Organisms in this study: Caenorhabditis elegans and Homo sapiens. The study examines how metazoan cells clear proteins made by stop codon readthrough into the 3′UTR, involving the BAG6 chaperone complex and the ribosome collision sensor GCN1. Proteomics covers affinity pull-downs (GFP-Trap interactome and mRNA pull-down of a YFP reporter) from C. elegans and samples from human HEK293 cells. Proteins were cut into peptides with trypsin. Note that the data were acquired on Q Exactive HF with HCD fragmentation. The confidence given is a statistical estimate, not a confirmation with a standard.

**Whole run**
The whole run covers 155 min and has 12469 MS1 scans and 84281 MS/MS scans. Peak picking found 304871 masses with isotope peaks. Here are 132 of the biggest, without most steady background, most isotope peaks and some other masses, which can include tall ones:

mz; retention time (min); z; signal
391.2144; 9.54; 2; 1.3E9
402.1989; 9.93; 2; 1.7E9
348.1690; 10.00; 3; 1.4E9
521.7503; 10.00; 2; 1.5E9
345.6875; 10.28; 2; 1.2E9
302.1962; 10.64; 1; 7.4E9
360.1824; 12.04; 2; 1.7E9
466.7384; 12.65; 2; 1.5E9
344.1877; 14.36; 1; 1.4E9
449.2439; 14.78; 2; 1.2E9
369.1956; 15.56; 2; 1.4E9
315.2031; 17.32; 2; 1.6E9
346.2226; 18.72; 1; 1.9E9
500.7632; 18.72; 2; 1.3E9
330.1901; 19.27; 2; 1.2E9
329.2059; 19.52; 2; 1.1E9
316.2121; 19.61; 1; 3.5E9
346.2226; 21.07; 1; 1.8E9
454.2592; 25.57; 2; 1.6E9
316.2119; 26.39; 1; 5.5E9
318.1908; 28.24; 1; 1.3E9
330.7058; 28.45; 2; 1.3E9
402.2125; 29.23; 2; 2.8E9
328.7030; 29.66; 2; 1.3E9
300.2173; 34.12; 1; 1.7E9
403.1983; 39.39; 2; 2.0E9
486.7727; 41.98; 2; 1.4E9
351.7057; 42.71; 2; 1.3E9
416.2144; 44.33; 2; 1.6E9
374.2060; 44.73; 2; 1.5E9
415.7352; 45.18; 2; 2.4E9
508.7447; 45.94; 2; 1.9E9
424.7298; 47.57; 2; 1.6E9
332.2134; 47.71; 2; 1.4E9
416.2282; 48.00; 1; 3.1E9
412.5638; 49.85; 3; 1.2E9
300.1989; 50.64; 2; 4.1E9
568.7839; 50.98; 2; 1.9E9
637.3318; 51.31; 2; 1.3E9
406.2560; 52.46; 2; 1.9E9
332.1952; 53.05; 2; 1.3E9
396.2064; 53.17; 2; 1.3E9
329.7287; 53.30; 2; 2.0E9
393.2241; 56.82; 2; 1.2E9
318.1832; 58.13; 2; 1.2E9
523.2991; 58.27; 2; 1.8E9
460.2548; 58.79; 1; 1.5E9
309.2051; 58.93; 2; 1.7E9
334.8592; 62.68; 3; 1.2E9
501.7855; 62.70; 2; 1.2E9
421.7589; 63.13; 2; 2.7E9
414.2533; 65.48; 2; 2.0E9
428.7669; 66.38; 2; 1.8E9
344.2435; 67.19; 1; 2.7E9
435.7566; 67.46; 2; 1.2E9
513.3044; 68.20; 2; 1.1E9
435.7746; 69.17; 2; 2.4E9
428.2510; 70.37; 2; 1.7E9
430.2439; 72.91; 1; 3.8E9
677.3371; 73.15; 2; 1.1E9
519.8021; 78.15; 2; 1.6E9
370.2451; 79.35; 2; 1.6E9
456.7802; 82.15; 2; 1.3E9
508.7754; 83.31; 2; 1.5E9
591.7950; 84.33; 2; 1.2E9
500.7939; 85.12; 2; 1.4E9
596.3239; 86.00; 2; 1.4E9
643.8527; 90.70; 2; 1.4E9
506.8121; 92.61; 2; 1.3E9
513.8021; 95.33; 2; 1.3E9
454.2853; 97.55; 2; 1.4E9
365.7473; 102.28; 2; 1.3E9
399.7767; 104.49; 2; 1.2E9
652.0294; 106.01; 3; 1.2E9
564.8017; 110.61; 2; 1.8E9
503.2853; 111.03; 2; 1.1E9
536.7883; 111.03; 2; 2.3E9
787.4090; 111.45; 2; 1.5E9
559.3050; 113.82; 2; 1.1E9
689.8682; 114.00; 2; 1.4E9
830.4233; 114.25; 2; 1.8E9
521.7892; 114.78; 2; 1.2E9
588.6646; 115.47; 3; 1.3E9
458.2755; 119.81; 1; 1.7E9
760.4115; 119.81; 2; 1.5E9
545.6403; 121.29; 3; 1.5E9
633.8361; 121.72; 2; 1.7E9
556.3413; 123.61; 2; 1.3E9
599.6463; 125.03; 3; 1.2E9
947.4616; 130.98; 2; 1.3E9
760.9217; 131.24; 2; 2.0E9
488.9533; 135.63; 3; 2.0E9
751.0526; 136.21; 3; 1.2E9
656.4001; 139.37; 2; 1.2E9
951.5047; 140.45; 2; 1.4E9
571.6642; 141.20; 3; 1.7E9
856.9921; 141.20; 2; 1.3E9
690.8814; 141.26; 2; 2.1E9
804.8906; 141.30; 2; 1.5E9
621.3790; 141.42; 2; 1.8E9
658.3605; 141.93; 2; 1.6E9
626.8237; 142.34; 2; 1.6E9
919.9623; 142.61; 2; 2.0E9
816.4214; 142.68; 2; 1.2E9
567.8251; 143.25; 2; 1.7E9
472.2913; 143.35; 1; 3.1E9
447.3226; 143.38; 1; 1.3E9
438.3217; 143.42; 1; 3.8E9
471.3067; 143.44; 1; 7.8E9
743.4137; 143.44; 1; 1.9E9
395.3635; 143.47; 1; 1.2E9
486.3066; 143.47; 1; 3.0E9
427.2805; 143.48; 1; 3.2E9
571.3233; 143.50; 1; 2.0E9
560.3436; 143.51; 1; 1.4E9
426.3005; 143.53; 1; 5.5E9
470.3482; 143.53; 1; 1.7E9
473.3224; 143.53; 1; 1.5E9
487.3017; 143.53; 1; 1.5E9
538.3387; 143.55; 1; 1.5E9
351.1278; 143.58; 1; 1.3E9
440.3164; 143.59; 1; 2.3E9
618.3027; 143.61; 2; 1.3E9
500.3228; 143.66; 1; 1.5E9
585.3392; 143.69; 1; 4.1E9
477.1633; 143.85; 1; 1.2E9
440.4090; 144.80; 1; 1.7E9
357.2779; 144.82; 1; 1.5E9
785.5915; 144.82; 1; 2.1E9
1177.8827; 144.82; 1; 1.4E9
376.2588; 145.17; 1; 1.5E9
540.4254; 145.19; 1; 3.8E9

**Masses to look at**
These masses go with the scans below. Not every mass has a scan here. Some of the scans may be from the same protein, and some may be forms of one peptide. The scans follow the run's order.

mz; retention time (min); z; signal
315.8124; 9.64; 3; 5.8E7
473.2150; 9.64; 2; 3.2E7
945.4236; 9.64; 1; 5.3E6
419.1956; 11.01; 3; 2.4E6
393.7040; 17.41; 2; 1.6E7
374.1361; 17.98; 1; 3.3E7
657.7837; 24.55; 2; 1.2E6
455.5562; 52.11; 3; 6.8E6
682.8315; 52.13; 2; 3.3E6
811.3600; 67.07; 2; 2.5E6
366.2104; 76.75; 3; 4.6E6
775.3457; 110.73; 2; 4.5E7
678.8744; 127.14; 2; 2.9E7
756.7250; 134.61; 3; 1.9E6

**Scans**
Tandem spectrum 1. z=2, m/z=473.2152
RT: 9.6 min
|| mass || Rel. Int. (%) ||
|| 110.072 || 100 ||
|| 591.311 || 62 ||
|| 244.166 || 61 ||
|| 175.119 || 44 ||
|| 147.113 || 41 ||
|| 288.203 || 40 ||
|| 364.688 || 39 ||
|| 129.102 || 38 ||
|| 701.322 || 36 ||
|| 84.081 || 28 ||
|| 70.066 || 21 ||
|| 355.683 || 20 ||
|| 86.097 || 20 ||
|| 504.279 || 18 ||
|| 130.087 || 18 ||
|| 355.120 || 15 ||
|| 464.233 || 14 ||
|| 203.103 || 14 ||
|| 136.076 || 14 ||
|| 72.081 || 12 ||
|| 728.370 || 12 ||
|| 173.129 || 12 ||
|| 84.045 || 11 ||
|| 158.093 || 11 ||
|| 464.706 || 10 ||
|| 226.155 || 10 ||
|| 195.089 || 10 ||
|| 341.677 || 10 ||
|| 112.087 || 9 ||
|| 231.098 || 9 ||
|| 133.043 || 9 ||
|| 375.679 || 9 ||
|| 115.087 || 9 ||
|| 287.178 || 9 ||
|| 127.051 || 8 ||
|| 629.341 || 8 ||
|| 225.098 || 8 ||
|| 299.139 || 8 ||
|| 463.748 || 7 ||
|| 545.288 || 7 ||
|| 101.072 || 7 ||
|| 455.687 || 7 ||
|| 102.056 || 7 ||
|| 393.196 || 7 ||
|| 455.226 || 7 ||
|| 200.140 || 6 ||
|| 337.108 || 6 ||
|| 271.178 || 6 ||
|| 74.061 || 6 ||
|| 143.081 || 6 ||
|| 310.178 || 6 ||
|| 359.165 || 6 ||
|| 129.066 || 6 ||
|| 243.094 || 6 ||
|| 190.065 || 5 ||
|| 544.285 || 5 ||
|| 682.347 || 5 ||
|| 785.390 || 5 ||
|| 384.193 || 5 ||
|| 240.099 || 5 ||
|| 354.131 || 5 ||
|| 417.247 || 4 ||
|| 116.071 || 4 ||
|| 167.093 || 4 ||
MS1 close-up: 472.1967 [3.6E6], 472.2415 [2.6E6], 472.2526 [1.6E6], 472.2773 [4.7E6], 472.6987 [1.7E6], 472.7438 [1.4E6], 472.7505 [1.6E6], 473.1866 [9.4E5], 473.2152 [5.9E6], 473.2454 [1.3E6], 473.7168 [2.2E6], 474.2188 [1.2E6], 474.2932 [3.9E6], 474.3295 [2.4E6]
Matched peaks: 110.07 = H immonium, 591.31 = y5, 175.12 = y1, 288.20 = y2, 364.69 = y6^2, 355.68 = y6-H2O^2, 86.10 = L/I immonium, 504.28 = y4, 355.12 = b3, 728.37 = y6, 84.05 = E-H2O immonium, 158.09 = y1-NH3, 464.71 = precursor-NH3^2, 195.09 = int(GH), 112.09 = R-NH3 immonium, 133.04 = a1, 225.10 = int(HS), 102.06 = E immonium, 393.20 = y7^2, 337.11 = b3-H2O, 271.18 = y2-NH3, 190.07 = a2, 785.39 = y7, 384.19 = y7-H2O^2, 417.25 = y3, 167.09 = int(GH-CO)
Peptide matches:
1. C[Carbamidomethyl]GHSSELR [99%]

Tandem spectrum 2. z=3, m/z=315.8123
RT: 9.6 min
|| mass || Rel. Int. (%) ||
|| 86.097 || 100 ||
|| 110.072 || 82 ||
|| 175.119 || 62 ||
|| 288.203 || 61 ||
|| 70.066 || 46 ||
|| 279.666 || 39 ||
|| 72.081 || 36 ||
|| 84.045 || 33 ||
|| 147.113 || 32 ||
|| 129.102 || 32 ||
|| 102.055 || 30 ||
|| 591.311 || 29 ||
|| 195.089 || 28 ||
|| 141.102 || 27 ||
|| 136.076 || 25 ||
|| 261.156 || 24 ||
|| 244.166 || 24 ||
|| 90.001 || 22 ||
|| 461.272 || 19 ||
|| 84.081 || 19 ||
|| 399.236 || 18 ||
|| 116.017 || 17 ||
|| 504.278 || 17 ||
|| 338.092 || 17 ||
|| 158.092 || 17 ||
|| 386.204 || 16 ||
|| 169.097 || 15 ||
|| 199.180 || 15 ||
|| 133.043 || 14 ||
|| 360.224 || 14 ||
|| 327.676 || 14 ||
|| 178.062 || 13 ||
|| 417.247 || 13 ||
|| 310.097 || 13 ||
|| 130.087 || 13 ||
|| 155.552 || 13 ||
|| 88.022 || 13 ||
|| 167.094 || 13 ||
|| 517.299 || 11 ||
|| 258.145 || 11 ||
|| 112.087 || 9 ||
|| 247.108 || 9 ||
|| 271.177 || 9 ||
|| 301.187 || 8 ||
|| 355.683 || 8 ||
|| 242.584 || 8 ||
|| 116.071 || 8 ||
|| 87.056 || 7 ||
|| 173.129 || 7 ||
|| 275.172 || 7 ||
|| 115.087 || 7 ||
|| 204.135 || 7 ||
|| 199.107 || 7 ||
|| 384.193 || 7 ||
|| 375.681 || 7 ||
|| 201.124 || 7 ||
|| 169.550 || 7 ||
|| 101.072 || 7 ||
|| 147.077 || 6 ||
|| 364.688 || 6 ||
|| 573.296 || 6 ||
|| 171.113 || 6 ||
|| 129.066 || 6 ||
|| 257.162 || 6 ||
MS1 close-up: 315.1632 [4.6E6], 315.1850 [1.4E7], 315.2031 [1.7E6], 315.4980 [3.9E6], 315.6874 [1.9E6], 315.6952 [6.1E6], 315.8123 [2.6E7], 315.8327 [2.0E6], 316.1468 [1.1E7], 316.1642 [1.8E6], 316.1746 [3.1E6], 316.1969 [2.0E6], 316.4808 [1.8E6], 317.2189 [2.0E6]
Same neutral mass as scan 1, in a different charge state and at about the same time. Shared peaks include that scan's y1, y2, y3, y4, y5 and y6^2.
Matched peaks: 86.10 = L/I immonium, 110.07 = H immonium, 175.12 = y1, 288.20 = y2, 84.05 = E-H2O immonium, 102.06 = E immonium, 591.31 = y5, 399.24 = y3-H2O, 504.28 = y4, 158.09 = y1-NH3, 133.04 = a1, 178.06 = b3^2, 417.25 = y3, 112.09 = R-NH3 immonium, 271.18 = y2-NH3, 355.68 = y6-H2O^2, 384.19 = y7-H2O^2, 364.69 = y6^2, 573.30 = y5-H2O
Peptide matches:
1. C[Carbamidomethyl]GHSSELR [99%]

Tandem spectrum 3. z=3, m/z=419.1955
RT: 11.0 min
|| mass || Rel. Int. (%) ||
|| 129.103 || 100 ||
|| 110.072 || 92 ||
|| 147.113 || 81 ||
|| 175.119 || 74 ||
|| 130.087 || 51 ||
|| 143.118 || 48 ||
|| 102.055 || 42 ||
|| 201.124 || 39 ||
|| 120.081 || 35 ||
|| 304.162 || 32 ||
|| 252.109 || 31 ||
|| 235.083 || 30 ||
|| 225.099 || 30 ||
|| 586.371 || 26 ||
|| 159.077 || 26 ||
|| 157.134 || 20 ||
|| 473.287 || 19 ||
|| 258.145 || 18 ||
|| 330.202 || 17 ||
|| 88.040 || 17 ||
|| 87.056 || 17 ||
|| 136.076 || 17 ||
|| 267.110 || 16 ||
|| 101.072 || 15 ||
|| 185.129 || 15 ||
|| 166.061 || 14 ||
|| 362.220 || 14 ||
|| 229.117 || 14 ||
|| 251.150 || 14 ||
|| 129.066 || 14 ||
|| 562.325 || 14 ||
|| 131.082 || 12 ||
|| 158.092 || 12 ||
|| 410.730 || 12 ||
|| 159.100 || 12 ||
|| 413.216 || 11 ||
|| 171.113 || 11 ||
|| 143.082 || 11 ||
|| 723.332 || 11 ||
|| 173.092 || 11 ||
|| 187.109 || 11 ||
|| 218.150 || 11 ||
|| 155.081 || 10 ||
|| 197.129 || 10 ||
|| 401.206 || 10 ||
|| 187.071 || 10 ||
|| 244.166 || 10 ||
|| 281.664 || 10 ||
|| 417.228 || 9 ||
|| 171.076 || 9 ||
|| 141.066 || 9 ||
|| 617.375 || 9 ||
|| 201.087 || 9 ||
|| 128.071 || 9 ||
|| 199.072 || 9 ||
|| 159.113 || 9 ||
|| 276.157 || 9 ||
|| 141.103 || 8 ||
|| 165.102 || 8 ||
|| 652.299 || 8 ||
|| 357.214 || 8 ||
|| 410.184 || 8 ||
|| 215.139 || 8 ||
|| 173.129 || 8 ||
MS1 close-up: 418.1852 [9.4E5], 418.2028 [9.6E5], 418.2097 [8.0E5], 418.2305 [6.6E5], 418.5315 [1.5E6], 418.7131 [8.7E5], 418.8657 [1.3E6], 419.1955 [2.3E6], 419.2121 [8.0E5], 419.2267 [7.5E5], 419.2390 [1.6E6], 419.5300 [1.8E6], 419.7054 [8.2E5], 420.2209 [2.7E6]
Matched peaks: 129.10 = y1-H2O, 110.07 = H immonium, 147.11 = y1, 130.09 = y1-NH3, 102.06 = E immonium, 120.08 = F immonium, 258.15 = y2-H2O, 87.06 = N immonium, 413.22 = y3, 187.11 = b2, 159.11 = a2, 276.16 = y2
Peptide matches:
1. VSHNEEFHEK [70%]
2. none of these [30%]

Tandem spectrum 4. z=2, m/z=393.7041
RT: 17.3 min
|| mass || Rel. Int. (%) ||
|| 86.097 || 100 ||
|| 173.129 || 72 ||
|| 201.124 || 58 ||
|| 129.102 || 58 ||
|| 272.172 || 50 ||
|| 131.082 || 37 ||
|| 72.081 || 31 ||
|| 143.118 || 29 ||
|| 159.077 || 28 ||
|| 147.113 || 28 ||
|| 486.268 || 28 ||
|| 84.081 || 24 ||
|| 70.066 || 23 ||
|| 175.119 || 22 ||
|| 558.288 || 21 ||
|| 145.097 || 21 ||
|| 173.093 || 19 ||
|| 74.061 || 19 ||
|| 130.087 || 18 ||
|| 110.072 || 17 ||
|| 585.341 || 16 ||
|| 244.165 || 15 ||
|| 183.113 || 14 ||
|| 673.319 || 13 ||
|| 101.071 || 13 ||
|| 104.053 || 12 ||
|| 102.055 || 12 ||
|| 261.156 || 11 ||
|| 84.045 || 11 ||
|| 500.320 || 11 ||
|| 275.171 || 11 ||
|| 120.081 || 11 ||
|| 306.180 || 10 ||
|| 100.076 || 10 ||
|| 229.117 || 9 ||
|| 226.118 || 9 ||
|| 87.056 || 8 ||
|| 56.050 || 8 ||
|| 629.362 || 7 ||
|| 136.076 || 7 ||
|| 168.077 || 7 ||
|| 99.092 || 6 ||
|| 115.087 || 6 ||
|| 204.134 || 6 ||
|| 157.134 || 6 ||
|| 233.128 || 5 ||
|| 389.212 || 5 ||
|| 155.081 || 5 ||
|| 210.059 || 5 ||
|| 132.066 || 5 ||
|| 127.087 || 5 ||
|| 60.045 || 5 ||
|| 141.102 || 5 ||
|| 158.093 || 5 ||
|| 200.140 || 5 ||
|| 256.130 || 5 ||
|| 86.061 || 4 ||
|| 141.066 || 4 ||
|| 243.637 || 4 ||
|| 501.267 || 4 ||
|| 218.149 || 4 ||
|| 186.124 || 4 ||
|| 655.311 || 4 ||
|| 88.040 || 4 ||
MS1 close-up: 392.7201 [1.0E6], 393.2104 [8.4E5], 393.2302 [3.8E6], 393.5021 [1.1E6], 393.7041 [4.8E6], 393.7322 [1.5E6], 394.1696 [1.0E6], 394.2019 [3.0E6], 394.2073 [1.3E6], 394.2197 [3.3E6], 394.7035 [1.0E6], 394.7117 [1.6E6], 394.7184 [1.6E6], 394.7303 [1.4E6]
Matched peaks: 201.12 = a2, 129.10 = y1-H2O, 72.08 = V immonium, 147.11 = y1, 84.08 = K-NH3 immonium, 70.07 = P immonium, 558.29 = y5, 130.09 = y1-NH3, 101.07 = Q immonium, 102.06 = E immonium, 84.05 = E-H2O immonium, 275.17 = y2, 229.12 = b2, 501.27 = y4
Peptide matches:
1. VEGEPQK [60%]
2. none of these [40%]

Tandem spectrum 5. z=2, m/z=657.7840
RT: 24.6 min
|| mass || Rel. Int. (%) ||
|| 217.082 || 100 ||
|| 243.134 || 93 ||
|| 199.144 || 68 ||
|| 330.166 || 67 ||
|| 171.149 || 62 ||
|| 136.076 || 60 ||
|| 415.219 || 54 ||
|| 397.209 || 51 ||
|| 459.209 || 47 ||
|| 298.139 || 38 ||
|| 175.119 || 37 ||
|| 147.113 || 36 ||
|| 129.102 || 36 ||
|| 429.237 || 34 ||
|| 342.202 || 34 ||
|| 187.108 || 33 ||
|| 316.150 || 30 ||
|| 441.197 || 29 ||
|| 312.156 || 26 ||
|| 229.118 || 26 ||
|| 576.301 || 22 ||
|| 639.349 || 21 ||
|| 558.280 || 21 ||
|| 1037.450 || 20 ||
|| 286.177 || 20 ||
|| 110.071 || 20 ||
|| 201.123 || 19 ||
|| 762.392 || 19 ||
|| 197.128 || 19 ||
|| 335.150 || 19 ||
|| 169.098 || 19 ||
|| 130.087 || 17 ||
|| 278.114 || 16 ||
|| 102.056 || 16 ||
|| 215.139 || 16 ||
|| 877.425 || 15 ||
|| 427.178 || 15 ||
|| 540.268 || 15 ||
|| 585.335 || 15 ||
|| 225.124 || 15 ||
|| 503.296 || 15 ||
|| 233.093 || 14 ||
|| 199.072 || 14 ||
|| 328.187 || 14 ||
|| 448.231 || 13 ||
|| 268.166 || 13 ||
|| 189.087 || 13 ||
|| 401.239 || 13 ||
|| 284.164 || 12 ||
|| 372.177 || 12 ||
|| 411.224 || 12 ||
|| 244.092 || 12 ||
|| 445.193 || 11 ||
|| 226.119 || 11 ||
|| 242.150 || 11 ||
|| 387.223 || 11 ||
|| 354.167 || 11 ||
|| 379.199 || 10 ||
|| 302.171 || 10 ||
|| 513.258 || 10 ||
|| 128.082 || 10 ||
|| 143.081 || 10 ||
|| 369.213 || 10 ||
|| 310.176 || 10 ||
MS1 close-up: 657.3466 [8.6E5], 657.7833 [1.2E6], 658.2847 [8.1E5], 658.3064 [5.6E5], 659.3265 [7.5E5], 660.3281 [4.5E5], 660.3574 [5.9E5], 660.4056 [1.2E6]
Matched peaks: 136.08 = Y immonium, 175.12 = y1, 576.30 = y4, 558.28 = y4-H2O, 1037.45 = y7, 762.39 = y5, 335.15 = y2, 278.11 = b2, 877.43 = y6, 448.23 = y3
Peptide matches:
1. YNC[Carbamidomethyl]DK[Carboxymethyl]QIC[Carbamidomethyl]R [40%]
2. none of these [60%]

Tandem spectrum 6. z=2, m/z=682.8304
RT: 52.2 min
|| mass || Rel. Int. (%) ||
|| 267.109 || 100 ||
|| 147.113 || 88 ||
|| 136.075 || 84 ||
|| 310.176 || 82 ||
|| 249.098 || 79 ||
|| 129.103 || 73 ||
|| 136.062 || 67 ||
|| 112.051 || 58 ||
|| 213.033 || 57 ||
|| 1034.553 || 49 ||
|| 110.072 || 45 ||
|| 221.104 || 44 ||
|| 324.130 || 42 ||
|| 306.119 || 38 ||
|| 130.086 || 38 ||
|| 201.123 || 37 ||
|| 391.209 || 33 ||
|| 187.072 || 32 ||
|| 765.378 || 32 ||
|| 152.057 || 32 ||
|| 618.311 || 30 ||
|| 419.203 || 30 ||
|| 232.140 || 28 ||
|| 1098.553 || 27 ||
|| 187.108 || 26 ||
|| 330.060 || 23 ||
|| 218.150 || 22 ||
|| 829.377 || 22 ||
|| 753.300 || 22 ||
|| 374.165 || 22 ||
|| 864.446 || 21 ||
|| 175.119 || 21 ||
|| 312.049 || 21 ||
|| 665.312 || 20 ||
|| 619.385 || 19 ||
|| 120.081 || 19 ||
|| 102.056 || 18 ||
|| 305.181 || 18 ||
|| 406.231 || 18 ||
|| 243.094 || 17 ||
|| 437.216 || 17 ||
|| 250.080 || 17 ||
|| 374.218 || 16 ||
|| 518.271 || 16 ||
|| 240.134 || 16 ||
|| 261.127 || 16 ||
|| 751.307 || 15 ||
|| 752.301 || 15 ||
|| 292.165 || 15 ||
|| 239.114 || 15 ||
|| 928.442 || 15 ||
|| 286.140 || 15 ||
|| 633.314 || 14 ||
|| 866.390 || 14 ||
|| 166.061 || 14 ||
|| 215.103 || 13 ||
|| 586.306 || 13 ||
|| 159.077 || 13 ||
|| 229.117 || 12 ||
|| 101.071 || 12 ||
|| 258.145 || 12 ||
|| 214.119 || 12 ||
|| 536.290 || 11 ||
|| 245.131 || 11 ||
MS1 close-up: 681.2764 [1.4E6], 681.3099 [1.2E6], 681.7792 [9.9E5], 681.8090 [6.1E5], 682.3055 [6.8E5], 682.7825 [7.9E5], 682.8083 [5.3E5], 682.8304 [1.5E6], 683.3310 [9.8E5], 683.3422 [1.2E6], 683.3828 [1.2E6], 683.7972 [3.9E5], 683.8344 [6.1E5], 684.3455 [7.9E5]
Matched peaks: 267.11 = b2, 147.11 = y1, 249.10 = b2-H2O, 129.10 = y1-H2O, 1034.55 = y10-CH4SO, 110.07 = H immonium, 324.13 = b3, 306.12 = b3-H2O, 130.09 = y1-NH3, 201.12 = y2-NH3, 765.38 = y7-CH4SO, 618.31 = y11^2, 419.20 = b4-H2O, 1098.55 = y10, 218.15 = y2, 829.38 = y7, 864.45 = y8-CH4SO, 120.08 = F immonium, 102.06 = a1, 305.18 = y3, 406.23 = y4, 437.22 = b4, 518.27 = b5-H2O, 239.11 = a2, 928.44 = y8, 586.31 = y11-CH4SO^2, 536.29 = b5
Peptide matches:
1. EHGLVFM[Oxidation]ETSAK [99%]

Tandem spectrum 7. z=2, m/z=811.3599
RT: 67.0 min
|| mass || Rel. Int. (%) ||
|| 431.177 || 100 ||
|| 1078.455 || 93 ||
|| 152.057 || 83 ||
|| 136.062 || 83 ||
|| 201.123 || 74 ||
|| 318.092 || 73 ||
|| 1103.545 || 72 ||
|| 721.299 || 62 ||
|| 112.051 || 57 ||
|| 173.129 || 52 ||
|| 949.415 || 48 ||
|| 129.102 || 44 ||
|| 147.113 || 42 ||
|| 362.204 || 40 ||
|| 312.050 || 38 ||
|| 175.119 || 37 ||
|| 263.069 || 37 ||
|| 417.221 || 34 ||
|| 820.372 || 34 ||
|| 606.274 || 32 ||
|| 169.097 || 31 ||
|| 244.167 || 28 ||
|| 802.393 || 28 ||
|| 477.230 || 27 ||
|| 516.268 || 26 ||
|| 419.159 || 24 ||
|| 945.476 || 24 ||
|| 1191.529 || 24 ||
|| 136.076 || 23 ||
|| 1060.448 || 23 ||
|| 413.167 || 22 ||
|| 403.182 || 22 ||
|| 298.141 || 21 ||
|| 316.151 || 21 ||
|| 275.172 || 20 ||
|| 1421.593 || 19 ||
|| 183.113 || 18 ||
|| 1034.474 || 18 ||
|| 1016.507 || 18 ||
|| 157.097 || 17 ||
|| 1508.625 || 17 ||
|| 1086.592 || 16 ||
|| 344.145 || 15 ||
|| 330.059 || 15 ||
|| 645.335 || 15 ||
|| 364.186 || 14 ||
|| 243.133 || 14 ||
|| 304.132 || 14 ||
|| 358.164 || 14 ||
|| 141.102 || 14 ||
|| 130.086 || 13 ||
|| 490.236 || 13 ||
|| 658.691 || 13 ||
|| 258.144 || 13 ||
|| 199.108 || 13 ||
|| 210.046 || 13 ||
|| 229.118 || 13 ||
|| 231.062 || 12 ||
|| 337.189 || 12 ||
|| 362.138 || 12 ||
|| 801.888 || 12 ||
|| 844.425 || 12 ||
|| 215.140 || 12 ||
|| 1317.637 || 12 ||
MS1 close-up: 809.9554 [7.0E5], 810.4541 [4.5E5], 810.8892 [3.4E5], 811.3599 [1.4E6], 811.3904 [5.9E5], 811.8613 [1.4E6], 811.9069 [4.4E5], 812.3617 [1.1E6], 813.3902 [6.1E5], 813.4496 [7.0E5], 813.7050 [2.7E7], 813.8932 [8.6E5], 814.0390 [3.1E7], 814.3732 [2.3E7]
Matched peaks: 431.18 = b4, 1078.46 = y9, 201.12 = b2, 318.09 = int(SDD), 721.30 = y6, 173.13 = a2, 949.42 = y8, 129.10 = y1-H2O, 147.11 = y1, 362.20 = y3, 820.37 = y7, 606.27 = y5, 477.23 = y4, 1191.53 = y10, 1060.45 = y9-H2O, 413.17 = b4-H2O, 403.18 = a4, 298.14 = b3-H2O, 316.15 = b3, 275.17 = y2, 1421.59 = y12, 183.11 = b2-H2O, 1508.63 = y13, 344.15 = int(DDI), 243.13 = int(IE), 358.16 = int(DIE), 130.09 = y1-NH3, 258.14 = y2-NH3, 229.12 = int(DI), 231.06 = int(DD), 215.14 = int(IE-CO)
Peptide matches:
1. LSDDIEEVDEDSQK [99%]

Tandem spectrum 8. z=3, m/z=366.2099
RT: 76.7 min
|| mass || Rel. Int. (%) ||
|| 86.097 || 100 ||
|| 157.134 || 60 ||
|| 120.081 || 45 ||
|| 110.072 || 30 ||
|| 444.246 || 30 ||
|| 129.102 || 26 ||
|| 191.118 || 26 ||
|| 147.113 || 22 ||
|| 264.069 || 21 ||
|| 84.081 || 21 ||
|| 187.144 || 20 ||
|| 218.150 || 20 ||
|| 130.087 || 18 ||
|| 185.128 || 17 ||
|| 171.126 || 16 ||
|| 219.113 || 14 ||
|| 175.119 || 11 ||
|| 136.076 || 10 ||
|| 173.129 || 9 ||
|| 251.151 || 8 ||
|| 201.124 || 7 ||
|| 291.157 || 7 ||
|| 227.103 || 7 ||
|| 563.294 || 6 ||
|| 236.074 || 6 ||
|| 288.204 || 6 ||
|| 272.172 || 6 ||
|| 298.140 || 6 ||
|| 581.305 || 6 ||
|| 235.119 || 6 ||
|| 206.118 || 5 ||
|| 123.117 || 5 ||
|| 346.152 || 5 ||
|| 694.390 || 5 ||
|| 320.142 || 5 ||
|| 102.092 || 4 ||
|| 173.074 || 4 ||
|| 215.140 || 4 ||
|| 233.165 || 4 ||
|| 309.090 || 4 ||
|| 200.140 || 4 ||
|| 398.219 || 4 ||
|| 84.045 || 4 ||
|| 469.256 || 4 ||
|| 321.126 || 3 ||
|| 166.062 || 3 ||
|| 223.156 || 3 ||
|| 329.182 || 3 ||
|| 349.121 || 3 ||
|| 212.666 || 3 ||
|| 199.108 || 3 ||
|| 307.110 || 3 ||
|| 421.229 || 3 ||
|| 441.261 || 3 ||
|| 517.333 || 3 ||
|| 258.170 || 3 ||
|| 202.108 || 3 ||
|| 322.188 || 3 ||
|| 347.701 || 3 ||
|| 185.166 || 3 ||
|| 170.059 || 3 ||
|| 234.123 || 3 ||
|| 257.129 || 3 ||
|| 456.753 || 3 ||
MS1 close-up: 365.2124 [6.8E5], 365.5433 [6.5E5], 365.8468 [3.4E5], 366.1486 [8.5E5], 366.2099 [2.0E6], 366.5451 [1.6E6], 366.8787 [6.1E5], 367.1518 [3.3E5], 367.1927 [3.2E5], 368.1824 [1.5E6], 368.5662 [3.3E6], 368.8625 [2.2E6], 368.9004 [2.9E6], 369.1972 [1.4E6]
Matched peaks: 86.10 = L/I immonium, 157.13 = a2, 120.08 = F immonium, 110.07 = H immonium, 444.25 = y4, 129.10 = y1-H2O, 191.12 = int(AF-CO), 147.11 = y1, 84.08 = K-NH3 immonium, 218.15 = y2, 130.09 = y1-NH3, 185.13 = b2, 219.11 = int(AF), 251.15 = int(LH), 201.12 = y2-NH3, 291.16 = y5^2, 227.10 = int(PE), 563.29 = y5-H2O, 298.14 = int(PEA), 581.31 = y5, 235.12 = int(HP), 694.39 = y6, 200.14 = y2-H2O, 398.22 = int(FLH), 84.05 = E-H2O immonium, 469.26 = int(AFLH), 223.16 = int(LH-CO), 329.18 = y3-H2O, 199.11 = int(PE-CO), 421.23 = y7^2, 347.70 = y6^2, 456.75 = y8^2
Peptide matches:
1. ALAFLHPEAK [99%]

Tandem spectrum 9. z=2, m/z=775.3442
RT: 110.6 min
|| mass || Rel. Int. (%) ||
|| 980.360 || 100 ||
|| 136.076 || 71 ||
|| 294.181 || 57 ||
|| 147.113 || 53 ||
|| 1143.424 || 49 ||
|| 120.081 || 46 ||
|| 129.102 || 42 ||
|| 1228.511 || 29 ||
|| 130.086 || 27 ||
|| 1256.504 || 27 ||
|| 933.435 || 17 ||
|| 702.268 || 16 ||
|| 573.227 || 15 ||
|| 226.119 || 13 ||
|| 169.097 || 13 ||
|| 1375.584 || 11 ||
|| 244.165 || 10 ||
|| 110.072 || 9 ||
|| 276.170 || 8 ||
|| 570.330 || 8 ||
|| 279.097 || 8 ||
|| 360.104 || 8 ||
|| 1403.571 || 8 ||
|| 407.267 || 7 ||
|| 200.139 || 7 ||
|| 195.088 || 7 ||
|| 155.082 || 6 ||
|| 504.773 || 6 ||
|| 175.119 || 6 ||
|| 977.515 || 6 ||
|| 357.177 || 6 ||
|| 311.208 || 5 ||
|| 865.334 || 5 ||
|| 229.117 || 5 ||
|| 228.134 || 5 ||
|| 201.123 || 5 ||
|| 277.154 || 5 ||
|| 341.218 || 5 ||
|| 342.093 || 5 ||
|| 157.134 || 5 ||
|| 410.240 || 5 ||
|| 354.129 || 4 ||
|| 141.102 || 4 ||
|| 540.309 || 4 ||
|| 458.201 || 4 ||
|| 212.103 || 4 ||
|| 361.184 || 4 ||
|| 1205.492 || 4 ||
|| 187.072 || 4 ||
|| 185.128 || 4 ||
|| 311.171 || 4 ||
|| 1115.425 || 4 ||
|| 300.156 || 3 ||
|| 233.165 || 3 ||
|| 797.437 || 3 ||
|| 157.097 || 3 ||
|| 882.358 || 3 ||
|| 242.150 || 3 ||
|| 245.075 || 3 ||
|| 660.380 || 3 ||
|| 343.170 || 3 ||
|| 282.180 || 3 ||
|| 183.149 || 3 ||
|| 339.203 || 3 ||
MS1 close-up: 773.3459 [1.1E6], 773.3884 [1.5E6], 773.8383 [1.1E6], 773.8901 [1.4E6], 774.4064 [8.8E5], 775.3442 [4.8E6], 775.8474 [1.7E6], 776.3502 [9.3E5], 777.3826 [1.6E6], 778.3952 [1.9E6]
Matched peaks: 980.36 = b8, 136.08 = Y immonium, 294.18 = y2, 147.11 = y1, 1143.42 = b9, 120.08 = F immonium, 129.10 = y1-H2O, 1228.51 = a10, 130.09 = y1-NH3, 1256.50 = b10, 702.27 = b6, 573.23 = b5, 1375.58 = a11, 276.17 = y2-H2O, 570.33 = y4, 279.10 = int(YD), 360.10 = int(DDE), 1403.57 = b11, 407.27 = y3, 865.33 = b7, 277.15 = y2-NH3, 342.09 = int(DDE-H2O), 458.20 = b4, 187.07 = b2, 1115.43 = a9, 245.08 = int(DE), 343.17 = b3
Peptide matches:
1. [Acetyl]-GSRDDEYDYLFK [99%]

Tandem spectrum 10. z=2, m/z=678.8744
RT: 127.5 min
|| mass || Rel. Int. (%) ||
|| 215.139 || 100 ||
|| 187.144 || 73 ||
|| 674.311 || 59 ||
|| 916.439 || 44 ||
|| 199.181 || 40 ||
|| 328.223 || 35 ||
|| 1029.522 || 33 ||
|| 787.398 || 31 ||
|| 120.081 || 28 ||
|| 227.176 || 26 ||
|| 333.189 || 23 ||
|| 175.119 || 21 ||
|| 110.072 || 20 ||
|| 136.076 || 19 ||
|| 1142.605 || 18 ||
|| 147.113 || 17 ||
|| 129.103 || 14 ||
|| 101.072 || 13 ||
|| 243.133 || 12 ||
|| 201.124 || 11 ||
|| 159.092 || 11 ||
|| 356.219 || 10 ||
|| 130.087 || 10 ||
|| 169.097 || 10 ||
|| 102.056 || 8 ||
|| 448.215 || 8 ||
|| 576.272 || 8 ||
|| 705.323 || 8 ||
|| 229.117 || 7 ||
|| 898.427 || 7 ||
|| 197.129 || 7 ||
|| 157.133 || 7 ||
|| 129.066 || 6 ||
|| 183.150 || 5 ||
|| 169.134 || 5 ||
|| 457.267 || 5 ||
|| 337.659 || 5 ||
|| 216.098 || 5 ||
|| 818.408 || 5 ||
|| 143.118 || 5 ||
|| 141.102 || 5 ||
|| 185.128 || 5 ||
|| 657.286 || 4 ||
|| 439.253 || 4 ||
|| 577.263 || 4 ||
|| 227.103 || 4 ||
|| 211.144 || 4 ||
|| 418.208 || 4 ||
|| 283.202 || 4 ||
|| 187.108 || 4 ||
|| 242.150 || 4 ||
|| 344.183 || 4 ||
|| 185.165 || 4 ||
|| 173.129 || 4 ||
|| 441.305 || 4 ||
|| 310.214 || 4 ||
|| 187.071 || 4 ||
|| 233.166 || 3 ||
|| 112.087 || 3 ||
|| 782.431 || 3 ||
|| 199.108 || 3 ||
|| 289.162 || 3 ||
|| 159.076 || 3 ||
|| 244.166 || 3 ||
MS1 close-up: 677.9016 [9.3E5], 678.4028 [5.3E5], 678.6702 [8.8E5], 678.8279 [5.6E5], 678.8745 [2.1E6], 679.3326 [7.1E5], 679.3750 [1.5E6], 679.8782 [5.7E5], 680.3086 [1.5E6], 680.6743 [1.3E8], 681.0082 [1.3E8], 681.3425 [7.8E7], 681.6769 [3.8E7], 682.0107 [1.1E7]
Matched peaks: 215.14 = b2, 187.14 = a2, 674.31 = y6, 916.44 = y8, 199.18 = int(LL-CO), 328.22 = b3, 1029.52 = y9, 787.40 = y7, 227.18 = int(LL), 333.19 = y3, 175.12 = y1, 1142.61 = y10, 243.13 = int(IE), 356.22 = int(LIE), 102.06 = E immonium, 448.22 = y4, 898.43 = y8-H2O, 197.13 = b2-H2O, 183.15 = int(LP-CO), 337.66 = y6^2, 657.29 = y6-NH3, 577.26 = y5, 227.10 = int(PE), 211.14 = int(LP), 441.31 = b4, 310.21 = b3-H2O, 112.09 = R-NH3 immonium, 199.11 = int(PE-CO), 159.08 = int(SA)
Peptide matches:
1. TLLIELPEDSAR [99%]

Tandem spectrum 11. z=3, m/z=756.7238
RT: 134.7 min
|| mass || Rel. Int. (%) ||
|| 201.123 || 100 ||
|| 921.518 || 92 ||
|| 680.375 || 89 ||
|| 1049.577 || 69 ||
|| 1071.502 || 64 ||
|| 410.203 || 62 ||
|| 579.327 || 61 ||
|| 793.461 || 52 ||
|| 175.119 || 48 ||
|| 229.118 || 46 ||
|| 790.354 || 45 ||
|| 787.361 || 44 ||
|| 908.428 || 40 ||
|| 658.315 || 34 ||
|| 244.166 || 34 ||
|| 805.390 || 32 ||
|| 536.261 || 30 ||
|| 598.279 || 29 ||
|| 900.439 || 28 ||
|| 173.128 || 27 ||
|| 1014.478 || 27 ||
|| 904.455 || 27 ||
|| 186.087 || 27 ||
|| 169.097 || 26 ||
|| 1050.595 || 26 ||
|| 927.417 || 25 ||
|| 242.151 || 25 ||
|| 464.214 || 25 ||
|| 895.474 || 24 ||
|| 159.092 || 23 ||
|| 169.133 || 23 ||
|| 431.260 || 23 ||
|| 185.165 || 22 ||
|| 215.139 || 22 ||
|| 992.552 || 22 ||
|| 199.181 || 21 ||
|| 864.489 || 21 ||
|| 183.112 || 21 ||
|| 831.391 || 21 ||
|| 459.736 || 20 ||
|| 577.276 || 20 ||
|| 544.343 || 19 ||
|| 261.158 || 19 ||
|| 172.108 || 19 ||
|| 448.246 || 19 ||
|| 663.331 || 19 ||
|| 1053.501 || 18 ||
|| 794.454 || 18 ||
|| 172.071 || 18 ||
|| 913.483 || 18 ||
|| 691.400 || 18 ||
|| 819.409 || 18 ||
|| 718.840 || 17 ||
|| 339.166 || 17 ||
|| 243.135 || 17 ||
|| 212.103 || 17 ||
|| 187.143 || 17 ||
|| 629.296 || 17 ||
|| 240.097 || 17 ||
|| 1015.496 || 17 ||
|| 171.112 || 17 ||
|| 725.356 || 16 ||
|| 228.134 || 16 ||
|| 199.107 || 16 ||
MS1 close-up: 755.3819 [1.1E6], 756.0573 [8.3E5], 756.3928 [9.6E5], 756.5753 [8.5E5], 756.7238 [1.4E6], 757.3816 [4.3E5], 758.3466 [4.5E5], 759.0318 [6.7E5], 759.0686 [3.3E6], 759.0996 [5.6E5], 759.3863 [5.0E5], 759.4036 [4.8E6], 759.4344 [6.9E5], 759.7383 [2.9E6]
Matched peaks: 921.52 = y9, 680.38 = y6, 1049.58 = y11, 1071.50 = b10, 579.33 = y5, 793.46 = y7, 175.12 = y1, 787.36 = b7, 658.32 = b6, 536.26 = b10^2, 900.44 = b8, 1014.48 = b9, 186.09 = int(GAG), 169.10 = b2-H2O, 242.15 = int(GAL), 992.55 = y10, 864.49 = y8, 172.11 = b3^2, 1053.50 = b10-H2O, 629.30 = b12-H2O^2
Peptide matches:
1. SVRAEDELNGFGAGALTGAIYR at M+1 [99%]

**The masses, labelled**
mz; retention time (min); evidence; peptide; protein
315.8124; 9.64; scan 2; C[Carbamidomethyl]GHSSELR; ubq-2
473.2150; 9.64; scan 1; C[Carbamidomethyl]GHSSELR; ubq-2
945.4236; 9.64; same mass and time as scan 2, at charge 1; C[Carbamidomethyl]GHSSELR; ubq-2
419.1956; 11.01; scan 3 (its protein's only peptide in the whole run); VSHNEEFHEK (uncertain); Centromere/kinetochore protein zw10 homolog (Q8MQ89), if the peptide is right (rests on one peptide)
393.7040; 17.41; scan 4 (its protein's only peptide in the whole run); VEGEPQK (uncertain); SHANK1, if the peptide is right (rests on one peptide)
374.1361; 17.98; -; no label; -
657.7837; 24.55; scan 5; YNC[Carbamidomethyl]DK[Carboxymethyl]QIC[Carbamidomethyl]R (only a guess); ubq-2, if the peptide is right
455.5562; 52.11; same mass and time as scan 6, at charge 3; EHGLVFM[Oxidation]ETSAK; unc-108
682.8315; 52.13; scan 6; EHGLVFM[Oxidation]ETSAK; unc-108
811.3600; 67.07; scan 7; LSDDIEEVDEDSQK; npp-7
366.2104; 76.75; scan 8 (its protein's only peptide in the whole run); ALAFLHPEAK; nhr-49 (rests on one peptide)
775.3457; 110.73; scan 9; [Acetyl]-GSRDDEYDYLFK; rab-11.1
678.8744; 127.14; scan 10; TLLIELPEDSAR; mrpl-45
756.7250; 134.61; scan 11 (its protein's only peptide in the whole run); SVRAEDELNGFGAGALTGAIYR at M+1; timm-23 (rests on one peptide)